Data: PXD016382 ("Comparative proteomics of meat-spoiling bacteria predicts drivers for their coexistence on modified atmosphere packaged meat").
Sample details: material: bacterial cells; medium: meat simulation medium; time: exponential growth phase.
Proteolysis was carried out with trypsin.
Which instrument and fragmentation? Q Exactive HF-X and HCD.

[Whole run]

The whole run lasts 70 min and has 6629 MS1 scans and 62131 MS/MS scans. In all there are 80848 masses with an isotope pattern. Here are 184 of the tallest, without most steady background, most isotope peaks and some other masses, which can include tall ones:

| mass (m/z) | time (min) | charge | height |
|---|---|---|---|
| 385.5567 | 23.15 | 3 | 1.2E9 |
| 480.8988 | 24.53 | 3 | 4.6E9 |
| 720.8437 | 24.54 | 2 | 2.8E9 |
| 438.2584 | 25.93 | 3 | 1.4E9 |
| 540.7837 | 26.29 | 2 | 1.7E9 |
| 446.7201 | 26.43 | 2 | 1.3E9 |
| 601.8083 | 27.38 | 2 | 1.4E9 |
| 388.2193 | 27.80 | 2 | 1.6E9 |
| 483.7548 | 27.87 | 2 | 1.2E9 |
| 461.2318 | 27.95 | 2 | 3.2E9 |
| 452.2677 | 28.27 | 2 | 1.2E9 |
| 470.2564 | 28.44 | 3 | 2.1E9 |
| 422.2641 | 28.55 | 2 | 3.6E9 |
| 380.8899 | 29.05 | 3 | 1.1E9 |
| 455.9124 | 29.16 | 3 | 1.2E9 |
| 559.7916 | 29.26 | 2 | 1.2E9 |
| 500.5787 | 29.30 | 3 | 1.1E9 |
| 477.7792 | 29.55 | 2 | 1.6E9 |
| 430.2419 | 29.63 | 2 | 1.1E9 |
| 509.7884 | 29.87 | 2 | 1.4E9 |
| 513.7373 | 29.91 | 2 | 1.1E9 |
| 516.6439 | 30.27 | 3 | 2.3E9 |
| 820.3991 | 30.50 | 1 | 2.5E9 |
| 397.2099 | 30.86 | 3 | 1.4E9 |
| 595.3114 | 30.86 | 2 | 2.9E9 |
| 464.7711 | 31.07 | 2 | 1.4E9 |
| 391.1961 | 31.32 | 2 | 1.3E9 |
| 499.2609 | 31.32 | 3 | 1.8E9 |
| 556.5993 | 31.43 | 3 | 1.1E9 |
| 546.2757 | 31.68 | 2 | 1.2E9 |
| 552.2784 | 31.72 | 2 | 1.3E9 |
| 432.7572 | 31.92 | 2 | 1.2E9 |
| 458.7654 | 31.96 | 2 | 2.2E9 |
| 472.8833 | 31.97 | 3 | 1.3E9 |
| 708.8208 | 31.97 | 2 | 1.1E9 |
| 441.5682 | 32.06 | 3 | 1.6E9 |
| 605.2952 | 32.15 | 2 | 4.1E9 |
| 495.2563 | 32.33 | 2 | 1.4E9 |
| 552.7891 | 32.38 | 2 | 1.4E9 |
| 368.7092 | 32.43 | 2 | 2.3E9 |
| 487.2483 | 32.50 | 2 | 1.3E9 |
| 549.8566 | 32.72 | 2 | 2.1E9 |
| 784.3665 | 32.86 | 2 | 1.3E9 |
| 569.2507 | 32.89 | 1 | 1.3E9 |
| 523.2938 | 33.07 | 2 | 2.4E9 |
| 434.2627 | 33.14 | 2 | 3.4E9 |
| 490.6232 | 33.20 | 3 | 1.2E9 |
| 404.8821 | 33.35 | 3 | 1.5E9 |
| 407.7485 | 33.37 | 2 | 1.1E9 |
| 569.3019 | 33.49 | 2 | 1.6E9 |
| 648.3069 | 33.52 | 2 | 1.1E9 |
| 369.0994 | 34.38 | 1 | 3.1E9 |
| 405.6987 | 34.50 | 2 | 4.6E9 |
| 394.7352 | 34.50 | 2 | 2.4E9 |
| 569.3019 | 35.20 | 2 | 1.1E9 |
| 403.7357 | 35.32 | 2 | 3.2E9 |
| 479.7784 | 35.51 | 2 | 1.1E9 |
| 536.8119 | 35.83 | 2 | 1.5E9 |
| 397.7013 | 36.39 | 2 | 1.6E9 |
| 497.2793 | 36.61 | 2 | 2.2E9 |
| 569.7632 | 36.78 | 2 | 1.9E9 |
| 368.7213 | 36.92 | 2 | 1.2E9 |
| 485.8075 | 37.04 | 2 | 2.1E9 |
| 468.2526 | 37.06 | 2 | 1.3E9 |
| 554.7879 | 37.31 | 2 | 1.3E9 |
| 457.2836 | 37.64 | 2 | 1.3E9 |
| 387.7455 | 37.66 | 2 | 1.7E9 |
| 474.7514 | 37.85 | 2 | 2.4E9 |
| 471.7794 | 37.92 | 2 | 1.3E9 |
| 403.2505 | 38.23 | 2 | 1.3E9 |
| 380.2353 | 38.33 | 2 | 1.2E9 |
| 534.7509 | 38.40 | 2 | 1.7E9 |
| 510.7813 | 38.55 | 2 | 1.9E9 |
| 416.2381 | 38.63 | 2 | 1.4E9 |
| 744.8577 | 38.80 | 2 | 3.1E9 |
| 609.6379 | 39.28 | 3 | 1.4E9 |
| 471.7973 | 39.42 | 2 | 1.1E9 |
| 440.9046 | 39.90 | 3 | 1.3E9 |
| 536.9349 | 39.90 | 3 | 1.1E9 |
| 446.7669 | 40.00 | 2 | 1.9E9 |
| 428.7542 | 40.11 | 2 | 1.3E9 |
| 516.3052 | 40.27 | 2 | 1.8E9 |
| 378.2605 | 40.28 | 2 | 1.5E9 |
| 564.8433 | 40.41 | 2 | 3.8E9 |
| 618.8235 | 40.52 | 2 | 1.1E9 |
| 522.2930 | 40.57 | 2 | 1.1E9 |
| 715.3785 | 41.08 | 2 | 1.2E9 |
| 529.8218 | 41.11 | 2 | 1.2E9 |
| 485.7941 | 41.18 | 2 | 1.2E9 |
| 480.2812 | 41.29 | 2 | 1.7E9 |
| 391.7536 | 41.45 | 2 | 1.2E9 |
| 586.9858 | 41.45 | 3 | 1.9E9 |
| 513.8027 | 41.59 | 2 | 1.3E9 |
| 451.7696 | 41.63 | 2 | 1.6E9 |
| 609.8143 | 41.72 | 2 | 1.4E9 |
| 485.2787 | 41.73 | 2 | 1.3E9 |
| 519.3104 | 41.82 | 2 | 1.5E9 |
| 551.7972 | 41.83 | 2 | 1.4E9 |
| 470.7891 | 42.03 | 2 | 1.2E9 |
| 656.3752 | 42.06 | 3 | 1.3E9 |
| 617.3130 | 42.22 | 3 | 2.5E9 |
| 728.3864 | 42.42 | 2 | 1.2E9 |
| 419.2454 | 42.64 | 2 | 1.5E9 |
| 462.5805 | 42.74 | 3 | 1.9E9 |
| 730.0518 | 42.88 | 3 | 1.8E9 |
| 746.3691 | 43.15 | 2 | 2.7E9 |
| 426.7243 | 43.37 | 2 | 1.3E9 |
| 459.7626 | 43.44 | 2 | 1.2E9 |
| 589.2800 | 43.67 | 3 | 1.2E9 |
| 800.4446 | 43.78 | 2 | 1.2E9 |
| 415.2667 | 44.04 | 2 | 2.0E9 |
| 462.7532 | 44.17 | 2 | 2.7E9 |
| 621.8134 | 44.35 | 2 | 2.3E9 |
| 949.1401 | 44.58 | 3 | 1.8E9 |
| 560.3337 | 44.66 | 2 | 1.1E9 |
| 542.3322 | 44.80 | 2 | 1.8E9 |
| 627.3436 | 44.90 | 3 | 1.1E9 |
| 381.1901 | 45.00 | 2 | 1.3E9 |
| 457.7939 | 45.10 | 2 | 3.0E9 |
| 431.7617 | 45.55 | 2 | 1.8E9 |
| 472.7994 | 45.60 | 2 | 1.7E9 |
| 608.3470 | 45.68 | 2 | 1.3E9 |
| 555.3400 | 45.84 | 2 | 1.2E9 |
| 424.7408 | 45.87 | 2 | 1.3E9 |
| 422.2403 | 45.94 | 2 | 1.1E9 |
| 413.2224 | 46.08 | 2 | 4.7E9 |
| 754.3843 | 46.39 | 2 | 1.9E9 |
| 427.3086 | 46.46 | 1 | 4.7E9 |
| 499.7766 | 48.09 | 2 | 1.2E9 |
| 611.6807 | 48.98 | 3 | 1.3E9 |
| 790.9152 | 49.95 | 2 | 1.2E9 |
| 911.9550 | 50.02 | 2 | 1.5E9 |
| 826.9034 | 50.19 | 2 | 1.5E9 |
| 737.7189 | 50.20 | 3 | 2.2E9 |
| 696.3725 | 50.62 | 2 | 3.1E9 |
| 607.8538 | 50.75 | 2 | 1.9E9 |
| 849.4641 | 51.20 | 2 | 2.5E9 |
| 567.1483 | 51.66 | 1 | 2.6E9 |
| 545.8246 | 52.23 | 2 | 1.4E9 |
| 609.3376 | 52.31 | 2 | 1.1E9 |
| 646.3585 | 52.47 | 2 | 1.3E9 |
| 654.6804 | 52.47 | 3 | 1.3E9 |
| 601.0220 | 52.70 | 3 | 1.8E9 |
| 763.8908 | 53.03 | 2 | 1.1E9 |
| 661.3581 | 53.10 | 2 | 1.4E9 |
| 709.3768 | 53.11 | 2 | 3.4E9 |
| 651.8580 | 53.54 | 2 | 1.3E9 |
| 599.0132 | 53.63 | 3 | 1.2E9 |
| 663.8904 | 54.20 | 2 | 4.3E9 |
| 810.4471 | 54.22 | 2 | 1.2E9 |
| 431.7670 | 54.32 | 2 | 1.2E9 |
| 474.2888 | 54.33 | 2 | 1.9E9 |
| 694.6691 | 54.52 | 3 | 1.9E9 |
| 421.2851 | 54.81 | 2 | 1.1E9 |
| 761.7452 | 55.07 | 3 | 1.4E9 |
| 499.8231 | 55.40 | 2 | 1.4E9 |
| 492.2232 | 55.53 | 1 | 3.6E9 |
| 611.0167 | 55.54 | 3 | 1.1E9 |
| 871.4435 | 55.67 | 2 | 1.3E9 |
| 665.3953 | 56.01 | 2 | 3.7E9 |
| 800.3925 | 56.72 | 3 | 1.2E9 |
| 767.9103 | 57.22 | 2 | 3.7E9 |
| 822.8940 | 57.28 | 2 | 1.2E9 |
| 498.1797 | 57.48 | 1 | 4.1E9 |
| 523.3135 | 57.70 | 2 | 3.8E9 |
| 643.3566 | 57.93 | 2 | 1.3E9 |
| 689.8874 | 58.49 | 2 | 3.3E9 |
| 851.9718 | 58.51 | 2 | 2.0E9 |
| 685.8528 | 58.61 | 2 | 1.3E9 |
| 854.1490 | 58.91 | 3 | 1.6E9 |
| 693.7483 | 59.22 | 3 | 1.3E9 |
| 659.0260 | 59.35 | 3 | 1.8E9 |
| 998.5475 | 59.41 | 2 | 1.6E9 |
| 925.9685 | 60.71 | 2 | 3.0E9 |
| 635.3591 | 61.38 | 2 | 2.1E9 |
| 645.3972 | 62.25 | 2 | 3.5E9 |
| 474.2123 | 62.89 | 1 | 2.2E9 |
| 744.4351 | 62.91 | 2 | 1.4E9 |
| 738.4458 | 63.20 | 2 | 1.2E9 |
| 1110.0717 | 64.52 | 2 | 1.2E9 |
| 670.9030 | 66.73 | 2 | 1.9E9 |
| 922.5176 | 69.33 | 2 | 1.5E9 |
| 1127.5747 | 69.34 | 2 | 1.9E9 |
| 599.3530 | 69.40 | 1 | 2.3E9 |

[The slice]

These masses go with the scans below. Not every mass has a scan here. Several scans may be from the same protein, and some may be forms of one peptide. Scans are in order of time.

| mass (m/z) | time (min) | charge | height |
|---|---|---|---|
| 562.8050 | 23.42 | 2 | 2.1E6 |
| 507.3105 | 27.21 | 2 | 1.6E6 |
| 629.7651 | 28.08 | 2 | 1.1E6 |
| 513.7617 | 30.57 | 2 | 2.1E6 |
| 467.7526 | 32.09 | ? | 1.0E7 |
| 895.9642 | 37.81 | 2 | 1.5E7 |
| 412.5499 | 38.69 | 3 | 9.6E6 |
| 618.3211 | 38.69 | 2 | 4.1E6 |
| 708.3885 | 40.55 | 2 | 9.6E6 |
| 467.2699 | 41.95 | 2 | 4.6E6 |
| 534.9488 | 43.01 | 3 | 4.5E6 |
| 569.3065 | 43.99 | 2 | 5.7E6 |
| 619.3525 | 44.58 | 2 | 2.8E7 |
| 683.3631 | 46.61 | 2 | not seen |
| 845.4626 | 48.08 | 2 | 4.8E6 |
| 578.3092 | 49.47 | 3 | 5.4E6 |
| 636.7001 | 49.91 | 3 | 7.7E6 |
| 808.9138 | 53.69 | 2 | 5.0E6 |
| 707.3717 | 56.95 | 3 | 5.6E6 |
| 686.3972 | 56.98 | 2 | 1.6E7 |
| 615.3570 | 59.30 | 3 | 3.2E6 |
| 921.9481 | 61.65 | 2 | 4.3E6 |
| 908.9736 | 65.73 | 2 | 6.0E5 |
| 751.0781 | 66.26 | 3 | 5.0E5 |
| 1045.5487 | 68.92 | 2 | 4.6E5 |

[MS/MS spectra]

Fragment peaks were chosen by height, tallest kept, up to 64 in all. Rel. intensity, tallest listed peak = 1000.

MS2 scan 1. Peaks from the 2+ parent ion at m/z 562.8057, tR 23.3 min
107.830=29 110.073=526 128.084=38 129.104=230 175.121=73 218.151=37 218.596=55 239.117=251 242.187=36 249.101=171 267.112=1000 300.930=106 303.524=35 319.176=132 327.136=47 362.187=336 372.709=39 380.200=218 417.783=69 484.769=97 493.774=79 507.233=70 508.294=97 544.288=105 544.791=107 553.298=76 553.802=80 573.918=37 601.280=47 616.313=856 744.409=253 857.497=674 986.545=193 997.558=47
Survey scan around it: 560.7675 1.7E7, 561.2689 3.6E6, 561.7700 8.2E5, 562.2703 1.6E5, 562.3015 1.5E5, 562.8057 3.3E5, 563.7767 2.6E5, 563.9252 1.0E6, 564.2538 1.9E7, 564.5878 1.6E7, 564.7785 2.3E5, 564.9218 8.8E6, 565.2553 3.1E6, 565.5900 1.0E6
Assignment: not identified

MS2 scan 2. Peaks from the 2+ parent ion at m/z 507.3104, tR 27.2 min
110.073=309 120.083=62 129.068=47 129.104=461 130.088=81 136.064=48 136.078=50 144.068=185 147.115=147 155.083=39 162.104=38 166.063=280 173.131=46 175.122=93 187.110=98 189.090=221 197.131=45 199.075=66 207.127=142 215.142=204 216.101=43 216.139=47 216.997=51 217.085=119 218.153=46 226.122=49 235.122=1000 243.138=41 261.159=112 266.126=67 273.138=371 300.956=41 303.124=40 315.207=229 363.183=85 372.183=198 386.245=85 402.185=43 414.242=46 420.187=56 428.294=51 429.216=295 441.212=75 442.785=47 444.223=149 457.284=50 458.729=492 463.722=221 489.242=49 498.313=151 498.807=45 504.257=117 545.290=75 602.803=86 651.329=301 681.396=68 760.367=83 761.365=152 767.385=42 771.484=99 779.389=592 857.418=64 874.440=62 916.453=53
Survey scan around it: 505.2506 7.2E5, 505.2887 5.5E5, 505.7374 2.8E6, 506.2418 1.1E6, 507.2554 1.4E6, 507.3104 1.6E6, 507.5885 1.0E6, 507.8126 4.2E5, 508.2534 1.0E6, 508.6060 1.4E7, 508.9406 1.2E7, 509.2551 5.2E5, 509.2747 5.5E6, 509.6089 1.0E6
Assignment: ELSQKIPAK
Conf.: probable, 90%
Fragment annotation: 129.10 [y1-H2O]; 315.21 [y3]; 215.14 [a2]; 147.12 [y1]; 771.48 [y7]; 386.25 [y7++]; 130.09 [y1-NH3]; 681.40 [b6-H2O]; 428.29 [y4]; 442.79 [y8++]; 218.15 [y2]; 243.14 [b2]

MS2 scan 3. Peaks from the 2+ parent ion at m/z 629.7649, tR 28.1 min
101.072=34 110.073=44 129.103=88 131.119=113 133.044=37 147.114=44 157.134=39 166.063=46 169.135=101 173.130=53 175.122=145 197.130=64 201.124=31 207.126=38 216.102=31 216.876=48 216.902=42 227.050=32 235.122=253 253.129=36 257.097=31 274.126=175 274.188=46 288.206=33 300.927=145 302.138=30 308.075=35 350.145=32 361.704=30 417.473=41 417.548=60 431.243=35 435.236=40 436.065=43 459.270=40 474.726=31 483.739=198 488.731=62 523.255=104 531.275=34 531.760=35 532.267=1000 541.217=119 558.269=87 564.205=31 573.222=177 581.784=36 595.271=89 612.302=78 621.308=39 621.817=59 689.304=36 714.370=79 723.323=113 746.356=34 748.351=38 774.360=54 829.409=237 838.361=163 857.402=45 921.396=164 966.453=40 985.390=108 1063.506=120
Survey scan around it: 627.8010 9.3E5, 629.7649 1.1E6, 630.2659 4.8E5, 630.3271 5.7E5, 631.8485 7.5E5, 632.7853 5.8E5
Assignment: IC(cam)M(ox)DQC(cam)M(ox)IR
Conf.: confident, 99%
Fragment annotation: 573.22 [y8++]; 274.13 [b2]; 921.40 [y7-CH4SO]; 838.36 [y6]; 175.12 [y1]; 541.22 [y8-CH4SO++]; 723.32 [y5]; 985.39 [y7]; 595.27 [y4]; 774.36 [y6-CH4SO]; 435.24 [y3]; 133.04 [imm(C(cam))]; 531.28 [y4-CH4SO]; 101.07 [imm(Q)]; 288.21 [y2]; 564.21 [y8-H2O++]

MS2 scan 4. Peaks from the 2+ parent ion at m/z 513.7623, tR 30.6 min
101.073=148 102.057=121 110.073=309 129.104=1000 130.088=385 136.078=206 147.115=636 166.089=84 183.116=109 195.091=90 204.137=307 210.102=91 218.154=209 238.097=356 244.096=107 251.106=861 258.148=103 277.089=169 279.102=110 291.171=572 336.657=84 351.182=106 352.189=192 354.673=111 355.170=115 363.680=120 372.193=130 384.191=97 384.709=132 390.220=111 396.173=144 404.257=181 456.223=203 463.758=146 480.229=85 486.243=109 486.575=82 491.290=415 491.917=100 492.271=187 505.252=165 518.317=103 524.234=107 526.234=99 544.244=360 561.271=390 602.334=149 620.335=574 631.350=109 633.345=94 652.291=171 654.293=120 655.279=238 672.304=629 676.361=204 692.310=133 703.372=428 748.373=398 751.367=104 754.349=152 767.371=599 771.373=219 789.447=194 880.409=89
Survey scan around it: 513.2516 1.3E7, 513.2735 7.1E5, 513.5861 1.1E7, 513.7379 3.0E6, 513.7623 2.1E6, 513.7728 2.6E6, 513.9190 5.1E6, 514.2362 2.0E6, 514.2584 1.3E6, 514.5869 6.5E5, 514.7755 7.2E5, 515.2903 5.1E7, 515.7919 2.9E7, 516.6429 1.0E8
Assignment: (pyro)-QFHQQVEK
Conf.: confident, 99%
Fragment annotation: 129.10 [y1-H2O]; 147.12 [y1]; 130.09 [y1-NH3]; 110.07 [imm(H)]; 652.29 [b5]; 505.25 [precursor-NH3++]; 101.07 [imm(Q)]; 396.17 [b3]; 384.71 [y6++]; 102.06 [imm(E)]; 631.35 [y5]; 524.23 [b4]; 751.37 [b6]; 258.15 [y2-H2O]; 880.41 [b7]
Another precursor seems to contribute: DYDDKGWK, charge 2, m/z 513.74; its peaks: 279.10 [b2]; 390.22 [y3]; 518.32 [y4]; 633.35 [y5]; 748.37 [y6]

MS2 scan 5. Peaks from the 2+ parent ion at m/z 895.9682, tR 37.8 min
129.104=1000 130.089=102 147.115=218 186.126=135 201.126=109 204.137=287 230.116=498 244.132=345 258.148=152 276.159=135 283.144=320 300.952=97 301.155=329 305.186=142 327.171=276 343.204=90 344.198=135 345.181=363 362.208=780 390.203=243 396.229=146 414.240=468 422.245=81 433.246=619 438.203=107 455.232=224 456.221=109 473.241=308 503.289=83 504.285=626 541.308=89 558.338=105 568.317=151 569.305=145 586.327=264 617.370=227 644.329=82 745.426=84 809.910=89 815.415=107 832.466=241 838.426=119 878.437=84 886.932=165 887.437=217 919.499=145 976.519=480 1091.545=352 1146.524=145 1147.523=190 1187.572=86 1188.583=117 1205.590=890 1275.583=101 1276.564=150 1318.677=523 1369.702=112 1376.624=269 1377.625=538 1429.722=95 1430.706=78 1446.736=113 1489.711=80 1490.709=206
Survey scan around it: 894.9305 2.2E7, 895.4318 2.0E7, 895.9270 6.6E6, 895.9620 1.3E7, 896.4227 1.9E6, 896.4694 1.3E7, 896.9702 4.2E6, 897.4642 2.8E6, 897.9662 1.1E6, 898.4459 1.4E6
Assignment: DTKQFHQQVEKFQK
Conf.: possible, 50%
Fragment annotation: 129.10 [y1-H2O]; 345.18 [b3]; 473.24 [b4]; 327.17 [b3-H2O]; 586.33 [y9++]; 455.23 [b4-H2O]; 147.12 [y1]; 258.15 [y2-NH3]; 1369.70 [b11]; 130.09 [y1-NH3]; 422.25 [y3]
Another precursor seems to contribute: DGKITESDYNYINEK, charge 2, m/z 894.93; its peaks: 276.16 [y2]; 301.16 [b3]; 390.20 [y3]; 414.24 [b4]; 503.29 [y4]; 644.33 [b6]

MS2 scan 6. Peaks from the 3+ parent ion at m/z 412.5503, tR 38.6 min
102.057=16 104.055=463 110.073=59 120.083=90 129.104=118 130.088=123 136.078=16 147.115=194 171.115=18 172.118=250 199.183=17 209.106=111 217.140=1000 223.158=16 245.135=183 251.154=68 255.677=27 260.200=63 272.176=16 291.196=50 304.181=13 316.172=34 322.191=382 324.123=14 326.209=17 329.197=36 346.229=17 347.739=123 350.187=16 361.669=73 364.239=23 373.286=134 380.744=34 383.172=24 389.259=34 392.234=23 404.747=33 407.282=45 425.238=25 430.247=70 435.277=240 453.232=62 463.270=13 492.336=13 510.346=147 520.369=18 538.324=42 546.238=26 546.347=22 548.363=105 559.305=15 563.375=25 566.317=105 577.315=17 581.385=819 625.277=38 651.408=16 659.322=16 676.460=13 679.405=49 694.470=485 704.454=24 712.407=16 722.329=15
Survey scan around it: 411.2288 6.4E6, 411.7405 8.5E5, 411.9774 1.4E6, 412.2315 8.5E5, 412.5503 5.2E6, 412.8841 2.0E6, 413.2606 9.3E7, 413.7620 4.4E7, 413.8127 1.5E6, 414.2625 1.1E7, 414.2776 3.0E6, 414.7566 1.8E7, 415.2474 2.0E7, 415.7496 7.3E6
Assignment: SSHAYLFTGPR
Conf.: probable, 90%
Fragment annotation: 120.08 [imm(F)]; 430.25 [y4]; 110.07 [imm(H)]; 329.20 [y3]; 546.24 [b5]; 383.17 [b4]; 577.32 [y5]; 136.08 [imm(Y)]; 272.18 [y2]; 659.32 [b6]; 559.31 [y5-H2O]
Another precursor seems to contribute: MLAHLLK, charge 2, m/z 413.26; its peaks: 147.12 [y1]; 245.14 [b2]; 260.20 [y2]; 316.17 [b3]; 373.29 [y3]; 453.23 [b4]; 510.35 [y4]; 566.32 [b5]; 581.39 [y5]; 679.41 [b6]; 694.47 [y6]

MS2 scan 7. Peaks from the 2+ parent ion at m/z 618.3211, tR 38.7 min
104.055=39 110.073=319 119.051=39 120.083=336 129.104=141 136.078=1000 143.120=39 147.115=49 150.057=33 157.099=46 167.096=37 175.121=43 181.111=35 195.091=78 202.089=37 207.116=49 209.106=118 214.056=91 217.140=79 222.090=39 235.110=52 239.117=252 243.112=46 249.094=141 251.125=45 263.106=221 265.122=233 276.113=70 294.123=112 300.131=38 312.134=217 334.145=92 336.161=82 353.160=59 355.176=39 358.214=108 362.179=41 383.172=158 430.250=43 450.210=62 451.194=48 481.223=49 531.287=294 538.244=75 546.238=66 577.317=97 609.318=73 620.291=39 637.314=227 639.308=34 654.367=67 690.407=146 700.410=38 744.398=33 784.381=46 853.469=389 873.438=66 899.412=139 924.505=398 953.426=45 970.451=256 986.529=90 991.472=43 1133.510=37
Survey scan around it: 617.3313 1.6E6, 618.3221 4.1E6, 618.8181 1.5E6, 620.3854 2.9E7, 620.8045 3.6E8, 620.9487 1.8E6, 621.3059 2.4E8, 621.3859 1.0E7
The same neutral mass as scan 6, at another charge and at about the same time. Recurring here: that scan's b4, b5, y4 and y5.
Assignment: SSHAYLFTGPR
Conf.: confident, 99%
Fragment annotation: 136.08 [imm(Y)]; 924.51 [y8]; 853.47 [y7]; 120.08 [imm(F)]; 110.07 [imm(H)]; 531.29 [y9++]; 312.13 [b3]; 383.17 [b4]; 690.41 [y6]; 209.11 [int. HA]; 294.12 [b3-H2O]; 577.32 [y5]; 609.32 [precursor-H2O++]; 546.24 [b5]; 235.11 [int. AY]; 207.12 [int. AY-CO]; 430.25 [y4]; 175.12 [y1]; 355.18 [a4]; 181.11 [int. HA-CO]
Another precursor seems to contribute: TM(ox)IELDGTPNK, charge 2, m/z 617.81; its peaks: 147.12 [y1]; 249.09 [b2]; 358.21 [y3]; 362.18 [b3]; 744.40 [y7]; 873.44 [y8]; 986.53 [y9]

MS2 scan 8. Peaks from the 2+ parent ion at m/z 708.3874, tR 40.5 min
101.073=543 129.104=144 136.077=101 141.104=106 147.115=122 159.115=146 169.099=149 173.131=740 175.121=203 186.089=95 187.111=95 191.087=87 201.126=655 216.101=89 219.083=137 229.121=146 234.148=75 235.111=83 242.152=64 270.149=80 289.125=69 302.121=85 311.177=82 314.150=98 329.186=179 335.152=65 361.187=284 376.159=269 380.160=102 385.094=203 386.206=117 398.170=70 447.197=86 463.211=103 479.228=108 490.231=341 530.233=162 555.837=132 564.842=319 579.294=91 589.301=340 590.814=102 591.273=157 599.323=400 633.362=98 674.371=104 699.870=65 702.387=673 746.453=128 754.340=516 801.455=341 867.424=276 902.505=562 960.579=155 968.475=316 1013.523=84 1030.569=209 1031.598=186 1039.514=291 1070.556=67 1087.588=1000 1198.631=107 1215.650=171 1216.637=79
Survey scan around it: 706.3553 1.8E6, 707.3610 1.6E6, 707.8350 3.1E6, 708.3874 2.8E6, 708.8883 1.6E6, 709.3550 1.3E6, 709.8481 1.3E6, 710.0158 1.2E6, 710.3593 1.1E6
Assignment: SLQGQTVLVEGER
Conf.: confident, 99%
Fragment annotation: 1087.59 [y10]; 173.13 [a2]; 702.39 [y6]; 201.13 [b2]; 902.51 [y8]; 101.07 [imm(Q)]; 599.32 [y11-H2O++]; 490.23 [y4]; 801.46 [y7]; 589.30 [y5]; 361.19 [y3]; 1030.57 [y9]; 175.12 [y1]; 329.19 [b3]; 1215.65 [y11]; 386.21 [b4]; 1198.63 [y11-NH3]; 314.15 [int. QGQ]; 186.09 [int. QG]; 311.18 [b3-H2O]; 1070.56 [y10-NH3]; 699.87 [precursor-NH3++]; 242.15 [int. LQ]
Another precursor seems to contribute: DIM(ox)ATIYQQC(cam)R, charge 2, m/z 707.84; its peaks: 229.12 [b2]; 335.15 [y2]; 376.16 [b3]; 447.20 [b4]; 463.21 [y3]; 591.27 [y4]; 754.34 [y5]; 867.42 [y6]; 968.48 [y7]; 1039.51 [y8]

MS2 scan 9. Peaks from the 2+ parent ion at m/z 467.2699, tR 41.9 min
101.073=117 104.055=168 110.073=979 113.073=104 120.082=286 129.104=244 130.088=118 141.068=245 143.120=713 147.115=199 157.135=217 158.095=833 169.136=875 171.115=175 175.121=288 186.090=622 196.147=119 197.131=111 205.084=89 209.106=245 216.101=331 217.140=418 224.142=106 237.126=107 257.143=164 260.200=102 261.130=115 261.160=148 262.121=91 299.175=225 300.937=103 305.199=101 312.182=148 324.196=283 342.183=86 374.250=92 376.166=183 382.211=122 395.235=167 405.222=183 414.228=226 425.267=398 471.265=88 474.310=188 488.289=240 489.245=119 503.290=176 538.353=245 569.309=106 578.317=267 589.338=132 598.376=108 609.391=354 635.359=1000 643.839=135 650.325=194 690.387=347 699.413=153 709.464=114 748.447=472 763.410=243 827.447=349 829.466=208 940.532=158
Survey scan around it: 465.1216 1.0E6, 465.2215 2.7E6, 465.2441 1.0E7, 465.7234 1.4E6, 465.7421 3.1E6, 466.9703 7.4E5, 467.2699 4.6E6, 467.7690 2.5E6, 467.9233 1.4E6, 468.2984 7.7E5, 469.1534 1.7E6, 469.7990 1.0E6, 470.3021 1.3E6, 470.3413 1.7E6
Assignment: NAIFNNIK
Conf.: confident, 99%
Fragment annotation: 635.36 [y5]; 158.10 [a2]; 186.09 [b2]; 748.45 [y6]; 120.08 [imm(F)]; 129.10 [y1-H2O]; 488.29 [y4]; 299.18 [b3]; 147.12 [y1]; 376.17 [int. FNN]; 130.09 [y1-NH3]; 260.20 [y2]; 471.27 [y4-NH3]; 342.18 [int. NNI]
Another precursor seems to contribute: LMSQLHTDVSLR, charge 3, m/z 467.26; its peaks: 175.12 [y1]; 474.31 [y4]; 589.34 [y5]; 690.39 [y6]; 827.45 [y7]; 940.53 [y8]

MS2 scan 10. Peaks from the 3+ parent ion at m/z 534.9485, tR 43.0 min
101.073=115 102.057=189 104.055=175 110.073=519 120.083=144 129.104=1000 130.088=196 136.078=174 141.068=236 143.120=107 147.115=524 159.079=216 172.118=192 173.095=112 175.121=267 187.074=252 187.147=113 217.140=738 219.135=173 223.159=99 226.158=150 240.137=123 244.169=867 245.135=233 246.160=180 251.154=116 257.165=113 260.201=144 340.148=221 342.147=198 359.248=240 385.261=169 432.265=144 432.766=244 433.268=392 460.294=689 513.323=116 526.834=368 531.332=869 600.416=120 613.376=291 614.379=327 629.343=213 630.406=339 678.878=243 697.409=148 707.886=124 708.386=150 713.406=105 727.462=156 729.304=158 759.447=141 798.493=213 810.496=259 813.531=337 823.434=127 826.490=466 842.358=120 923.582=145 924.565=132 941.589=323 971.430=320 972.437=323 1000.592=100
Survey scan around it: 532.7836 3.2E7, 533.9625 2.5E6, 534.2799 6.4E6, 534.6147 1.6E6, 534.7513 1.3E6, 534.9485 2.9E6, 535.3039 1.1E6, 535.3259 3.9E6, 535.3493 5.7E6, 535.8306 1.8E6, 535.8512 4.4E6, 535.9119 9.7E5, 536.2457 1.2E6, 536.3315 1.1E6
Assignment: ADGYGHGALEVATIAR isolated at M+2
Conf.: confident, 99%
Fragment annotation: 531.33 [y5]; 460.29 [y4]; 110.07 [imm(H)]; 630.41 [y6]; 614.38 [y6-NH3 isotope]; 972.44 [b10 isotope]; 971.43 [b10]; 613.38 [y6-NH3]; 175.12 [y1]; 187.07 [b2]; 359.25 [y3]; 159.08 [a2]; 102.06 [imm(E)]; 246.16 [y2]; 136.08 [imm(Y)]; 729.30 [b8]; 708.39 [y14++ isotope]; 759.45 [y7]; 707.89 [y14++]; 513.32 [y5-H2O]; 257.17 [y5-H2O++]; 1000.59 [y10]

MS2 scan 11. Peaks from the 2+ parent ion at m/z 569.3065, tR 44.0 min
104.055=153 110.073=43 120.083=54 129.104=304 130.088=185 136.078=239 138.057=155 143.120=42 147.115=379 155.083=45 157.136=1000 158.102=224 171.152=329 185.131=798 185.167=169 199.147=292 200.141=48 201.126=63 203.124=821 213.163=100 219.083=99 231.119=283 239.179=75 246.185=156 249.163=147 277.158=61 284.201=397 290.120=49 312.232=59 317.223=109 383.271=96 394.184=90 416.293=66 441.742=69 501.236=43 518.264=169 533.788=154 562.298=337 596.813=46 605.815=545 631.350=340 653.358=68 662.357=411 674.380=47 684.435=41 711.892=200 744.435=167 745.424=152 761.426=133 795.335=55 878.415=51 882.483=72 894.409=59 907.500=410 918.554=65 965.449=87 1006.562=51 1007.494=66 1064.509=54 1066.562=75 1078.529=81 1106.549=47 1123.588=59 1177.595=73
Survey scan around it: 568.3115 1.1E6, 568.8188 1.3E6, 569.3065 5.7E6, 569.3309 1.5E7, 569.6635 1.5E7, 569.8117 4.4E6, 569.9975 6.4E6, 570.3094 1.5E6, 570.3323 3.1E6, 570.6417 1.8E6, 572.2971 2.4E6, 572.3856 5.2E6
Assignment: MVYILNQEK
Conf.: probable, 90%
Fragment annotation: 203.12 [a2]; 907.50 [y7]; 147.12 [y1]; 631.35 [y5]; 129.10 [y1-H2O]; 231.12 [b2]; 136.08 [imm(Y)]; 130.09 [y1-NH3]; 518.26 [y4]; 744.44 [y6]; 104.06 [imm(M)]; 394.18 [b3]; 1006.56 [y8]; 501.24 [y4-NH3]

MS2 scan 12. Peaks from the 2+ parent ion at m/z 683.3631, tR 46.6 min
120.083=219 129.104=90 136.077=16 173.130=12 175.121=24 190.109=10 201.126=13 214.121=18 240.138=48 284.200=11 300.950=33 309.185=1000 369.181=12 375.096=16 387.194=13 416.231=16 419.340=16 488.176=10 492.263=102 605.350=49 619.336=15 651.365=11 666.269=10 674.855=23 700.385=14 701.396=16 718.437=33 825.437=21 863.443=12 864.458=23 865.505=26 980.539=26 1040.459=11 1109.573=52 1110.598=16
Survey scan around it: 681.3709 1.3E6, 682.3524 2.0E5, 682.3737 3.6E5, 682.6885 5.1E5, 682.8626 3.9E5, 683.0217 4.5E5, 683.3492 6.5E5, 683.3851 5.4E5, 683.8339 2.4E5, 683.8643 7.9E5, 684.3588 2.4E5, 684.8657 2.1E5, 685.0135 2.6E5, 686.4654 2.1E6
Assignment: LGIAM(ox)YGLNPSGR isolated at M+1
Conf.: likely, 80%
Fragment annotation: 175.12 [y1]; 136.08 [imm(Y)]; 416.23 [y4]; 700.39 [y7]; 863.44 [y8]; 284.20 [b3]

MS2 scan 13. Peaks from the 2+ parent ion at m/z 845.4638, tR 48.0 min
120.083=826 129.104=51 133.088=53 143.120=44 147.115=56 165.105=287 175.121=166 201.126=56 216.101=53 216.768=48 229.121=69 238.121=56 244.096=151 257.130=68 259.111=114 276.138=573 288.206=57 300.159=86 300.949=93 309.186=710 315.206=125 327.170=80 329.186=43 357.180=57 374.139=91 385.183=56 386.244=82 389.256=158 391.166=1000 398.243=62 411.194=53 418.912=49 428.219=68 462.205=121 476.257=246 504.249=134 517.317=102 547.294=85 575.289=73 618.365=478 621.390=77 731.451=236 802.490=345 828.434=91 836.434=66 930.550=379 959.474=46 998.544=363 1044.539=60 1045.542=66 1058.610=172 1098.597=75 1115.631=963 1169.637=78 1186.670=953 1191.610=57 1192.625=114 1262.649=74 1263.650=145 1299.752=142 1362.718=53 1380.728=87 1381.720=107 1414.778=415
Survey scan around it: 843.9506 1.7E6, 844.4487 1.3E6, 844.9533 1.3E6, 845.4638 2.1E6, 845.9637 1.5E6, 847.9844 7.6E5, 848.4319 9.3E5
Assignment: FQDIAGQQAITQTLR
Conf.: confident, 99%
Fragment annotation: 391.17 [b3]; 1115.63 [y10]; 1186.67 [y11]; 120.08 [imm(F)]; 276.14 [b2]; 618.37 [y5]; 1414.78 [y13]; 930.55 [y8]; 802.49 [y7]; 476.26 [a4]; 731.45 [y6]; 1058.61 [y9]; 175.12 [y1]; 389.26 [y3]; 244.10 [int. QD]; 1299.75 [y12]; 504.25 [b4]; 259.11 [b2-NH3]; 517.32 [y4]; 374.14 [b3-NH3]; 300.16 [int. DIA]; 547.29 [a5]; 1169.64 [y11-NH3]; 1098.60 [y10-NH3]; 575.29 [b5]; 229.12 [int. DI]; 257.13 [int. QQ]; 428.22 [int. QDIA]; 357.18 [int. QDI]; 288.21 [y2]; 201.13 [int. DI-CO]; 216.10 [int. QD-CO]; 959.47 [b9]

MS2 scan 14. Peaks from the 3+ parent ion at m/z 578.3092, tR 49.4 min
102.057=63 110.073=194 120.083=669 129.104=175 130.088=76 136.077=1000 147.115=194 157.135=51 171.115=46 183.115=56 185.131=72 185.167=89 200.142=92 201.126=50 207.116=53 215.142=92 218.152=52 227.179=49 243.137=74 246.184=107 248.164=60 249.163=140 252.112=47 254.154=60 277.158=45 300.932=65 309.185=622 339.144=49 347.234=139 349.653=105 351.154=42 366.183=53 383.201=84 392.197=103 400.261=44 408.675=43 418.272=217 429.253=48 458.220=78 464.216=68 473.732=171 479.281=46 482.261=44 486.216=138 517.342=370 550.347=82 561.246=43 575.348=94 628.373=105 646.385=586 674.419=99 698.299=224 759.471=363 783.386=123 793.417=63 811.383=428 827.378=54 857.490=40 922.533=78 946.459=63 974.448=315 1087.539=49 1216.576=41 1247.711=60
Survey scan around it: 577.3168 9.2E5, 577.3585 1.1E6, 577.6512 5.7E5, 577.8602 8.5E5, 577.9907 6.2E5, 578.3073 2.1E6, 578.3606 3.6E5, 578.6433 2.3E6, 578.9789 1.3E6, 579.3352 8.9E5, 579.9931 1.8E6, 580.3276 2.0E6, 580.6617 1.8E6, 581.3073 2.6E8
Assignment: FSNHPDIYLEVATVK
Conf.: confident, 99%
Fragment annotation: 136.08 [imm(Y)]; 120.08 [imm(F)]; 646.39 [y6]; 811.38 [b7]; 517.34 [y5]; 759.47 [y7]; 974.45 [b8]; 698.30 [b6]; 418.27 [y4]; 147.12 [y1]; 110.07 [imm(H)]; 129.10 [y1-H2O]; 249.16 [int. IY-CO]; 347.23 [y3]; 486.22 [b4]; 783.39 [a7]; 246.18 [y2]; 628.37 [y6-H2O]; 349.65 [b6++]; 215.14 [int. LE-CO]; 922.53 [y8]; 458.22 [a4]; 130.09 [y1-NH3]; 243.14 [int. LE]; 946.46 [a8]; 102.06 [imm(E)]; 793.42 [y14++]; 1247.71 [y11]; 207.12 [a2]; 201.13 [y4-NH3++]; 339.14 [int. SNH]; 1087.54 [b9]; 252.11 [int. NH]; 171.12 [int. VA]; 277.16 [int. IY]; 400.26 [y4-H2O]; 1216.58 [b10]

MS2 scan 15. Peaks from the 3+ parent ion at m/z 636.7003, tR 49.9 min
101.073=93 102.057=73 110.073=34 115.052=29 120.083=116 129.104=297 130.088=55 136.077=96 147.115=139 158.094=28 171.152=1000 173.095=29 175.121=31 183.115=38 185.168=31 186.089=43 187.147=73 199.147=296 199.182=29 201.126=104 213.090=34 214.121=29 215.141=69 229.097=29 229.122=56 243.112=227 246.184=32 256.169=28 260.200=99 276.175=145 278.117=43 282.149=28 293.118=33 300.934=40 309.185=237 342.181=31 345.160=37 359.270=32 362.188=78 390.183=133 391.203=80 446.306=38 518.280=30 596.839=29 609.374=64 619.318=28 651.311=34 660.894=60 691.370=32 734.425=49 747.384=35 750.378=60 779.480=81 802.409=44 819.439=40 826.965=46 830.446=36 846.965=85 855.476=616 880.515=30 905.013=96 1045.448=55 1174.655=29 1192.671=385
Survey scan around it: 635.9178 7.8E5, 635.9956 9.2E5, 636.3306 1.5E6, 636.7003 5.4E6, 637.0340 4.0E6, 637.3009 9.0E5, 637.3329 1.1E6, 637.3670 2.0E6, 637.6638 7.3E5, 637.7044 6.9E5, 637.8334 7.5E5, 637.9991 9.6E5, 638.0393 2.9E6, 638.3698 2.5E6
Assignment: VVGGQFKPNTTGIYSVLK
Conf.: confident, 99%
Fragment annotation: 171.15 [a2]; 855.48 [y16++]; 1192.67 [y11]; 129.10 [y1-H2O]; 199.15 [b2]; 243.11 [int. GGQ]; 276.18 [int. FK]; 147.12 [y1]; 390.18 [int. GGQF]; 120.08 [imm(F)]; 260.20 [y2]; 136.08 [imm(Y)]; 905.01 [y17++]; 101.07 [imm(Q)]; 846.97 [y16-NH3++]; 779.48 [y7]; 215.14 [y4-NH3++]; 609.37 [y5]; 660.89 [y12++]; 130.09 [y1-NH3]; 734.43 [y13++]; 826.97 [y15++]; 186.09 [int. GQ]; 446.31 [y4]; 359.27 [y3]; 342.18 [int. VGGQ]; 214.12 [int. VGG]; 1174.66 [y11-H2O]; 115.05 [int. GG]; 596.84 [y11++]; 256.17 [b3]; 158.09 [int. GQ-CO]

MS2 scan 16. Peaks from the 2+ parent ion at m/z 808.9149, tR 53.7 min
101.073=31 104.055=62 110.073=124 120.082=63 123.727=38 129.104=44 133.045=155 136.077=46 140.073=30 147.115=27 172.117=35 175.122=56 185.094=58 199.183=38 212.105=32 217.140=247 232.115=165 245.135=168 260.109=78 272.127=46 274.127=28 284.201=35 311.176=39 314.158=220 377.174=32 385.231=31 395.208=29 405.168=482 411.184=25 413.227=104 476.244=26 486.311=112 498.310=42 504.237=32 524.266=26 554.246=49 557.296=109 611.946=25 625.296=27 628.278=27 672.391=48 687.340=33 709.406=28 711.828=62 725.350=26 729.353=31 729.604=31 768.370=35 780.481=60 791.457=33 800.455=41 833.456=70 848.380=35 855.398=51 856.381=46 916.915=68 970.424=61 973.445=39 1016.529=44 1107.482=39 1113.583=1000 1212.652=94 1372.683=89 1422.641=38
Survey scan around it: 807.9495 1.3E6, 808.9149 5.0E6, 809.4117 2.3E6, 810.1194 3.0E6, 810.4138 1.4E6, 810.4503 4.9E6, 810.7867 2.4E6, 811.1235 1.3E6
Assignment: MIC(cam)VPSEQWPTIR
Conf.: confident, 99%
Fragment annotation: 1113.58 [y9]; 405.17 [b3]; 217.14 [a2]; 245.14 [b2]; 232.12 [int. C(cam)V-CO]; 133.05 [imm(C(cam))]; 486.31 [y4]; 557.30 [y9++]; 1212.65 [y10]; 1372.68 [y11]; 260.11 [int. C(cam)V]; 104.06 [imm(M)]; 185.09 [int. PS]; 175.12 [y1]; 672.39 [y5]; 1016.53 [y8]; 800.46 [y6]; 377.17 [a3]; 504.24 [b4]; 101.07 [imm(Q)]; 274.13 [int. IC(cam)]; 628.28 [int. PSEQW]; 476.24 [a4]

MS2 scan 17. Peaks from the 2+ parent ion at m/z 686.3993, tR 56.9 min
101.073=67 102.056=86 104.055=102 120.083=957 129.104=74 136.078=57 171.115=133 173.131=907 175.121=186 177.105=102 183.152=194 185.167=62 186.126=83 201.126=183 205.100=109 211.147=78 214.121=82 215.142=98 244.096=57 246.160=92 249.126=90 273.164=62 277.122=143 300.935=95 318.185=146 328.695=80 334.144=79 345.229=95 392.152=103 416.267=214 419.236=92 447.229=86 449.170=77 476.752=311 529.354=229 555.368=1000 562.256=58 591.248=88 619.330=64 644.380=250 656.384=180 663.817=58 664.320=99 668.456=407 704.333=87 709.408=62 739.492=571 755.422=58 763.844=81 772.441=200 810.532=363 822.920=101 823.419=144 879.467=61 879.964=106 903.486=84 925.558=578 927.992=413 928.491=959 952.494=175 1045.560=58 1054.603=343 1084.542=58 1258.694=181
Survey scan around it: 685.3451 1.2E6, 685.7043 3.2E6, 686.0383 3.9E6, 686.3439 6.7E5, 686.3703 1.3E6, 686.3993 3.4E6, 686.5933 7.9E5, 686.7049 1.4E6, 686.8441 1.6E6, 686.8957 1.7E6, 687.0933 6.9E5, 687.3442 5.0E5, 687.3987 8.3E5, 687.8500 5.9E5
Assignment: IGFEDAALPVIAR
Conf.: probable, 90%
Fragment annotation: 555.37 [y5]; 120.08 [imm(F)]; 925.56 [y9]; 739.49 [y7]; 668.46 [y6]; 810.53 [y8]; 1054.60 [y10]; 183.15 [int. LP-CO]; 175.12 [y1]; 1258.69 [y12]; 318.19 [b3]; 277.12 [int. FE]; 171.12 [b2]; 205.10 [int. GF]; 392.15 [int. FED]; 177.11 [int. GF-CO]; 246.16 [y2]; 419.24 [a4]; 249.13 [int. FE-CO]; 704.33 [b7]; 102.06 [imm(E)]; 447.23 [b4]; 334.14 [int. GFE]; 211.15 [int. LP]; 449.17 [int. GFED]; 562.26 [b5]

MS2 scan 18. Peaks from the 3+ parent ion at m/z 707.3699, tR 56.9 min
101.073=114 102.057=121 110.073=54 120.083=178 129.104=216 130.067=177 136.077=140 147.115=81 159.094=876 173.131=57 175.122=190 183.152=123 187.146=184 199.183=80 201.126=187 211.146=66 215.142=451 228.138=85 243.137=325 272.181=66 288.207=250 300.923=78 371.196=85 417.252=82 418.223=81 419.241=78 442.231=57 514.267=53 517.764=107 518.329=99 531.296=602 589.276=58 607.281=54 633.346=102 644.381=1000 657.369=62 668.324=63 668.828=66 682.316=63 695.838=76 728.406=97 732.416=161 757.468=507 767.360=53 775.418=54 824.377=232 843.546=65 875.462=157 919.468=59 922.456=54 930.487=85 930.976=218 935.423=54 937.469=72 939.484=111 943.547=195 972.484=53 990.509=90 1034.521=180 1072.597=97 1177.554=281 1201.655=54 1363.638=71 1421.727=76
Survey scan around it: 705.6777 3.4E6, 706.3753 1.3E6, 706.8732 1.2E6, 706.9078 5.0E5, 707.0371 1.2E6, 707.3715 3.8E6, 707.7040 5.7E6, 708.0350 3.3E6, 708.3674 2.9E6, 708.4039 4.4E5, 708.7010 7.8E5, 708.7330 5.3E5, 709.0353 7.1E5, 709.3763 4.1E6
Assignment: AKEGEWIGTLPIGYADGWR isolated at M+1
Conf.: probable, 90%
Fragment annotation: 159.09 [imm(W)]; 824.38 [y7]; 175.12 [y1]; 1034.52 [y9]; 136.08 [imm(Y)]; 102.06 [imm(E)]; 517.76 [y9++]; 418.22 [y3]; 937.47 [y8]; 767.36 [y6]; 972.48 [b9]

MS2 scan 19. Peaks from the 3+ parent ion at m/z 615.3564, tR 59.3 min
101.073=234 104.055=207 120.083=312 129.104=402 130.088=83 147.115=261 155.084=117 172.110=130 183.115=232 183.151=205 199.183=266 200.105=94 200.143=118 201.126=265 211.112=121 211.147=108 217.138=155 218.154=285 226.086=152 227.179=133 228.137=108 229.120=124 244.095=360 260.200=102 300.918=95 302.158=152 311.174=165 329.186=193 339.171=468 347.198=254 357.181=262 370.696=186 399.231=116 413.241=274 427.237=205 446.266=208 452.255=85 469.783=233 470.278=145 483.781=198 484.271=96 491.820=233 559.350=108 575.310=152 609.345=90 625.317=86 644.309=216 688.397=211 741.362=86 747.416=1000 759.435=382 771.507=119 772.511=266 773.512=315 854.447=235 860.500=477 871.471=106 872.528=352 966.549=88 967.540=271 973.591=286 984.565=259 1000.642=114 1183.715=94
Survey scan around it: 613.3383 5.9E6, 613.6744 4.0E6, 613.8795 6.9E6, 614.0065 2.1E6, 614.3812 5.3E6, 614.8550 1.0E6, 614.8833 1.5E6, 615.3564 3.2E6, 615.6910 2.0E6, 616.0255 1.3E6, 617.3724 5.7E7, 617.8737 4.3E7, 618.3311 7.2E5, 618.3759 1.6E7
Assignment: QAGFKEPILIMGLVEAK
Conf.: confident, 99%
Fragment annotation: 747.42 [y7]; 860.50 [y8]; 129.10 [y1-H2O]; 120.08 [imm(F)]; 973.59 [y9]; 218.15 [y2]; 967.54 [b9-NH3]; 199.18 [int. IL-CO]; 201.13 [y2-NH3]; 147.12 [y1]; 984.57 [b9]; 347.20 [y3]; 854.45 [b8-NH3]; 101.07 [a1]; 644.31 [b6-NH3]; 446.27 [y4]; 104.06 [imm(M)]; 183.15 [int. PI-CO]; 427.24 [b8-H2O++]; 483.78 [b9-H2O++]; 329.19 [y3-H2O]; 370.70 [b7-H2O++]; 302.16 [int. IMG]; 227.18 [int. IL]; 172.11 [a2]; 229.12 [int. VE]; 211.11 [int. VE-H2O]; 200.14 [y2-H2O]; 399.23 [int. GLVE]; 559.35 [y5]; 211.15 [int. PI]; 871.47 [b8]; 484.27 [b9-NH3++]; 200.11 [b2]; 1183.72 [y11]; 609.35 [precursor-H2O+++]; 966.55 [b9-H2O]; 741.36 [b7-NH3]; 130.09 [y1-NH3]

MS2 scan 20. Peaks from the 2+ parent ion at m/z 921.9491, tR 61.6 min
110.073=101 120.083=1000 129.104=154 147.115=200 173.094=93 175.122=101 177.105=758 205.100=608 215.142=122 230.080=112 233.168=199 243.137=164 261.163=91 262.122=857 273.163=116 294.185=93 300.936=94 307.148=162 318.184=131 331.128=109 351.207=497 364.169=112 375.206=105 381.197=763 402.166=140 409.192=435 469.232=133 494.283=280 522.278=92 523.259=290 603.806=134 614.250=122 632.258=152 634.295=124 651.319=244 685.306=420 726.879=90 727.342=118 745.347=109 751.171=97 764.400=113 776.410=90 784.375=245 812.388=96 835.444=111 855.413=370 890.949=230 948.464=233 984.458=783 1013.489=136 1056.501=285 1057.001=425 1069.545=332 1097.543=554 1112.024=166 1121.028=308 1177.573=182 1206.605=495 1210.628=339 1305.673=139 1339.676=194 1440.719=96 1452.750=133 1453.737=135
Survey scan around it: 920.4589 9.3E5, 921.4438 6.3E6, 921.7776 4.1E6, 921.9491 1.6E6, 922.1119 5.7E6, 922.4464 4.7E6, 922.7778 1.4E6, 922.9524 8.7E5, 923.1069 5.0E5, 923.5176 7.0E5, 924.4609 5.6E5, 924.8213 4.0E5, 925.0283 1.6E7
Assignment: ATNDTELIEAVSEYMR isolated at M+1
Conf.: confident, 99%
Fragment annotation: 984.46 [y8]; 1097.54 [y9]; 685.31 [y5]; 855.41 [y7]; 1210.63 [y10]; 784.38 [y6]; 1339.68 [y11]; 632.26 [b6]; 402.17 [b4]; 469.23 [y3]; 614.25 [b6-H2O]; 745.35 [b7]; 331.13 [int. TND]; 175.12 [y1]; 1440.72 [y12]; 173.09 [b2]

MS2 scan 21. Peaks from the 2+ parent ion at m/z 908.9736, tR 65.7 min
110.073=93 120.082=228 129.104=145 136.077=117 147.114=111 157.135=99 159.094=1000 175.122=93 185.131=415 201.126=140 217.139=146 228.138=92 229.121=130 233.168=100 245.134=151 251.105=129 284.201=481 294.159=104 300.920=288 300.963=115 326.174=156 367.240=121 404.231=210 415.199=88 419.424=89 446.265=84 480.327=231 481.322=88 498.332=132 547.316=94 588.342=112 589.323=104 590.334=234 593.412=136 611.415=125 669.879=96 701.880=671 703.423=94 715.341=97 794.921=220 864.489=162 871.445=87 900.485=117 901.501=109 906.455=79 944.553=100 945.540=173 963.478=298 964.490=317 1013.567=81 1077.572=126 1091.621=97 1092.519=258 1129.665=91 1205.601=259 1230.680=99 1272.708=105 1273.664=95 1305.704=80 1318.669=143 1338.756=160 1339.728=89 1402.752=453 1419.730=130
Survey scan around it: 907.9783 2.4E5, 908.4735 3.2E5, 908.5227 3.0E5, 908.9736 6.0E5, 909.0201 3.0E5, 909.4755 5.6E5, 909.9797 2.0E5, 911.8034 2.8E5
Assignment: DLWPDLLNM(ox)LSVTQR
Conf.: probable, 90%
Fragment annotation: 159.09 [imm(W)]; 701.88 [y12++]; 1402.75 [y12]; 964.49 [y8]; 590.33 [y5]; 794.92 [y13++]; 404.23 [y3]; 1338.76 [y12-CH4SO]; 326.17 [int. PDL]; 201.13 [a2]; 229.12 [b2]; 1077.57 [y9]; 669.88 [y12-CH4SO++]; 703.42 [y6]; 175.12 [y1]; 415.20 [b3]; 1305.70 [y11]

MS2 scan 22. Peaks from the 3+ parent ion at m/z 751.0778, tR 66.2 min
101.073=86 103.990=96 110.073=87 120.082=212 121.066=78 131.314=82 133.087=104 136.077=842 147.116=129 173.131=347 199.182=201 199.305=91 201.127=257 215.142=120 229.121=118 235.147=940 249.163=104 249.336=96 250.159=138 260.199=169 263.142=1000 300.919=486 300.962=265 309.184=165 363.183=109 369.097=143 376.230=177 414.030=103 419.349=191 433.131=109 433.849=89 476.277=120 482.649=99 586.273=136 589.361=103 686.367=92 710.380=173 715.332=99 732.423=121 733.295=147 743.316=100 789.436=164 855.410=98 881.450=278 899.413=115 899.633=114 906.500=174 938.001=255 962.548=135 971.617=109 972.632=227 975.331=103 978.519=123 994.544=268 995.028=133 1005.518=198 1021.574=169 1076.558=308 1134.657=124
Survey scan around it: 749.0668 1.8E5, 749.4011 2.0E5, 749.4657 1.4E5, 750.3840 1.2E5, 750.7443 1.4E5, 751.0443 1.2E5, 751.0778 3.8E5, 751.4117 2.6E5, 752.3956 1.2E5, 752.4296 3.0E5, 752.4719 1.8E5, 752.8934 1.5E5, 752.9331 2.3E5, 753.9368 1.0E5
Assignment: VYIIDEVHM(ox)LSTGAFNALLK isolated at M+1
Conf.: probable, 85%
Fragment annotation: 263.14 [b2]; 235.15 [a2]; 136.08 [imm(Y)]; 173.13 [int. LS-CO]; 881.45 [y16++]; 994.54 [y18++]; 201.13 [int. LS]; 938.00 [y17++]; 120.08 [imm(F)]; 376.23 [b3]; 260.20 [y2]; 1021.57 [y10]; 962.55 [y18-CH4SO++]; 147.12 [y1]; 1134.66 [y11]; 229.12 [int. ID]; 110.07 [imm(H)]

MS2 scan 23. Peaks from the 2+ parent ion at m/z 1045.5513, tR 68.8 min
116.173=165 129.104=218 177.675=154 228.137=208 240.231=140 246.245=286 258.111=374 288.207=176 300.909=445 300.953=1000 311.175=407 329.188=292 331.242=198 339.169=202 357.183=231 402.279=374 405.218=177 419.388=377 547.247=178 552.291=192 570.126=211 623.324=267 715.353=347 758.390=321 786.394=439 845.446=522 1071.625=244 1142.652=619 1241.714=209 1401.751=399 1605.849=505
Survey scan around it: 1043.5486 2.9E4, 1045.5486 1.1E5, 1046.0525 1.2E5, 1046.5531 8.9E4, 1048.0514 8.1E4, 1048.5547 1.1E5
Assignment: EAGVQGFC(cam)VALIDEALELR
Conf.: confident, 99%
Fragment annotation: 1142.65 [y10]; 845.45 [y7]; 1605.85 [y14]; 1401.75 [y12]; 258.11 [b3]; 329.19 [a4]; 1071.63 [y9]; 357.18 [b4]; 1241.71 [y11]; 228.14 [int. AGV]; 339.17 [b4-H2O]; 288.21 [y2]

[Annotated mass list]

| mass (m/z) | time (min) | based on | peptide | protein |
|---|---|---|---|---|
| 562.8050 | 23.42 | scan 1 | unlabelled | - |
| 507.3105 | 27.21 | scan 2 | ELSQKIPAK | dnaX |
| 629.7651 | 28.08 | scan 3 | IC(cam)M(ox)DQC(cam)M(ox)IR | alr |
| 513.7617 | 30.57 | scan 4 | (pyro)-QFHQQVEK | alr |
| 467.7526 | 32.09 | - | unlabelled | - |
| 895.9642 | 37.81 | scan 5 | DTKQFHQQVEKFQK (uncertain) | alr, if the peptide is right |
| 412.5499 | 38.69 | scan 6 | SSHAYLFTGPR | dnaX |
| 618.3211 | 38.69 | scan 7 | SSHAYLFTGPR | dnaX |
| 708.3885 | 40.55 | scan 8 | SLQGQTVLVEGER | alr |
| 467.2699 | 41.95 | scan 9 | NAIFNNIK | alr |
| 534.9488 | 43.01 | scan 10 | ADGYGHGALEVATIAR isolated at M+2 | alr |
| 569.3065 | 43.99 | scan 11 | MVYILNQEK | dnaX |
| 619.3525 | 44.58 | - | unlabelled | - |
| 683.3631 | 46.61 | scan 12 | LGIAM(ox)YGLNPSGR isolated at M+1 (uncertain) | alr, if the peptide is right |
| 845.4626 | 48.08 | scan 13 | FQDIAGQQAITQTLR | dnaX |
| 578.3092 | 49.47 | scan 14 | FSNHPDIYLEVATVK | dnaX |
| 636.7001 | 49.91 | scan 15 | VVGGQFKPNTTGIYSVLK | dnaX |
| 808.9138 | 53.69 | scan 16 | MIC(cam)VPSEQWPTIR | dnaX |
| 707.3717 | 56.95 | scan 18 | AKEGEWIGTLPIGYADGWR isolated at M+1 | alr |
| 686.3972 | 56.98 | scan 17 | IGFEDAALPVIAR | dnaX |
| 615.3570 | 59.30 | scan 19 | QAGFKEPILIMGLVEAK | alr |
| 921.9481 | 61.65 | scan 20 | ATNDTELIEAVSEYMR isolated at M+1 | dnaX |
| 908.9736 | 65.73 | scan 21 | DLWPDLLNM(ox)LSVTQR | dnaX |
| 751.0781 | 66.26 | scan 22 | VYIIDEVHM(ox)LSTGAFNALLK isolated at M+1 | dnaX |
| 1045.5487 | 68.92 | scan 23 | EAGVQGFC(cam)VALIDEALELR | alr |

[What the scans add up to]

- Scans 2, 6, 7, 11, 13, 14, 15, 16, 17, 20, 21 and 22: 11 peptides of DNA-directed DNA polymerase (dnaX, A0AAW9KB33). These scans cover residues 15-29, 37-47, 122-141, 187-208, 316-324, 342-356, 426-443, 455-469, 498-513 and 522-534 of its 628 residues.
- Scans 3, 4, 8, 9, 10, 18, 19 and 23: 8 peptides of Alanine racemase (alr, A0AAW9JZ65). These scans cover residues 16-23, 41-92, 184-191, 277-295, 297-309 and 316-324 of its 375 residues. Scans 5 and 12 may belong here too.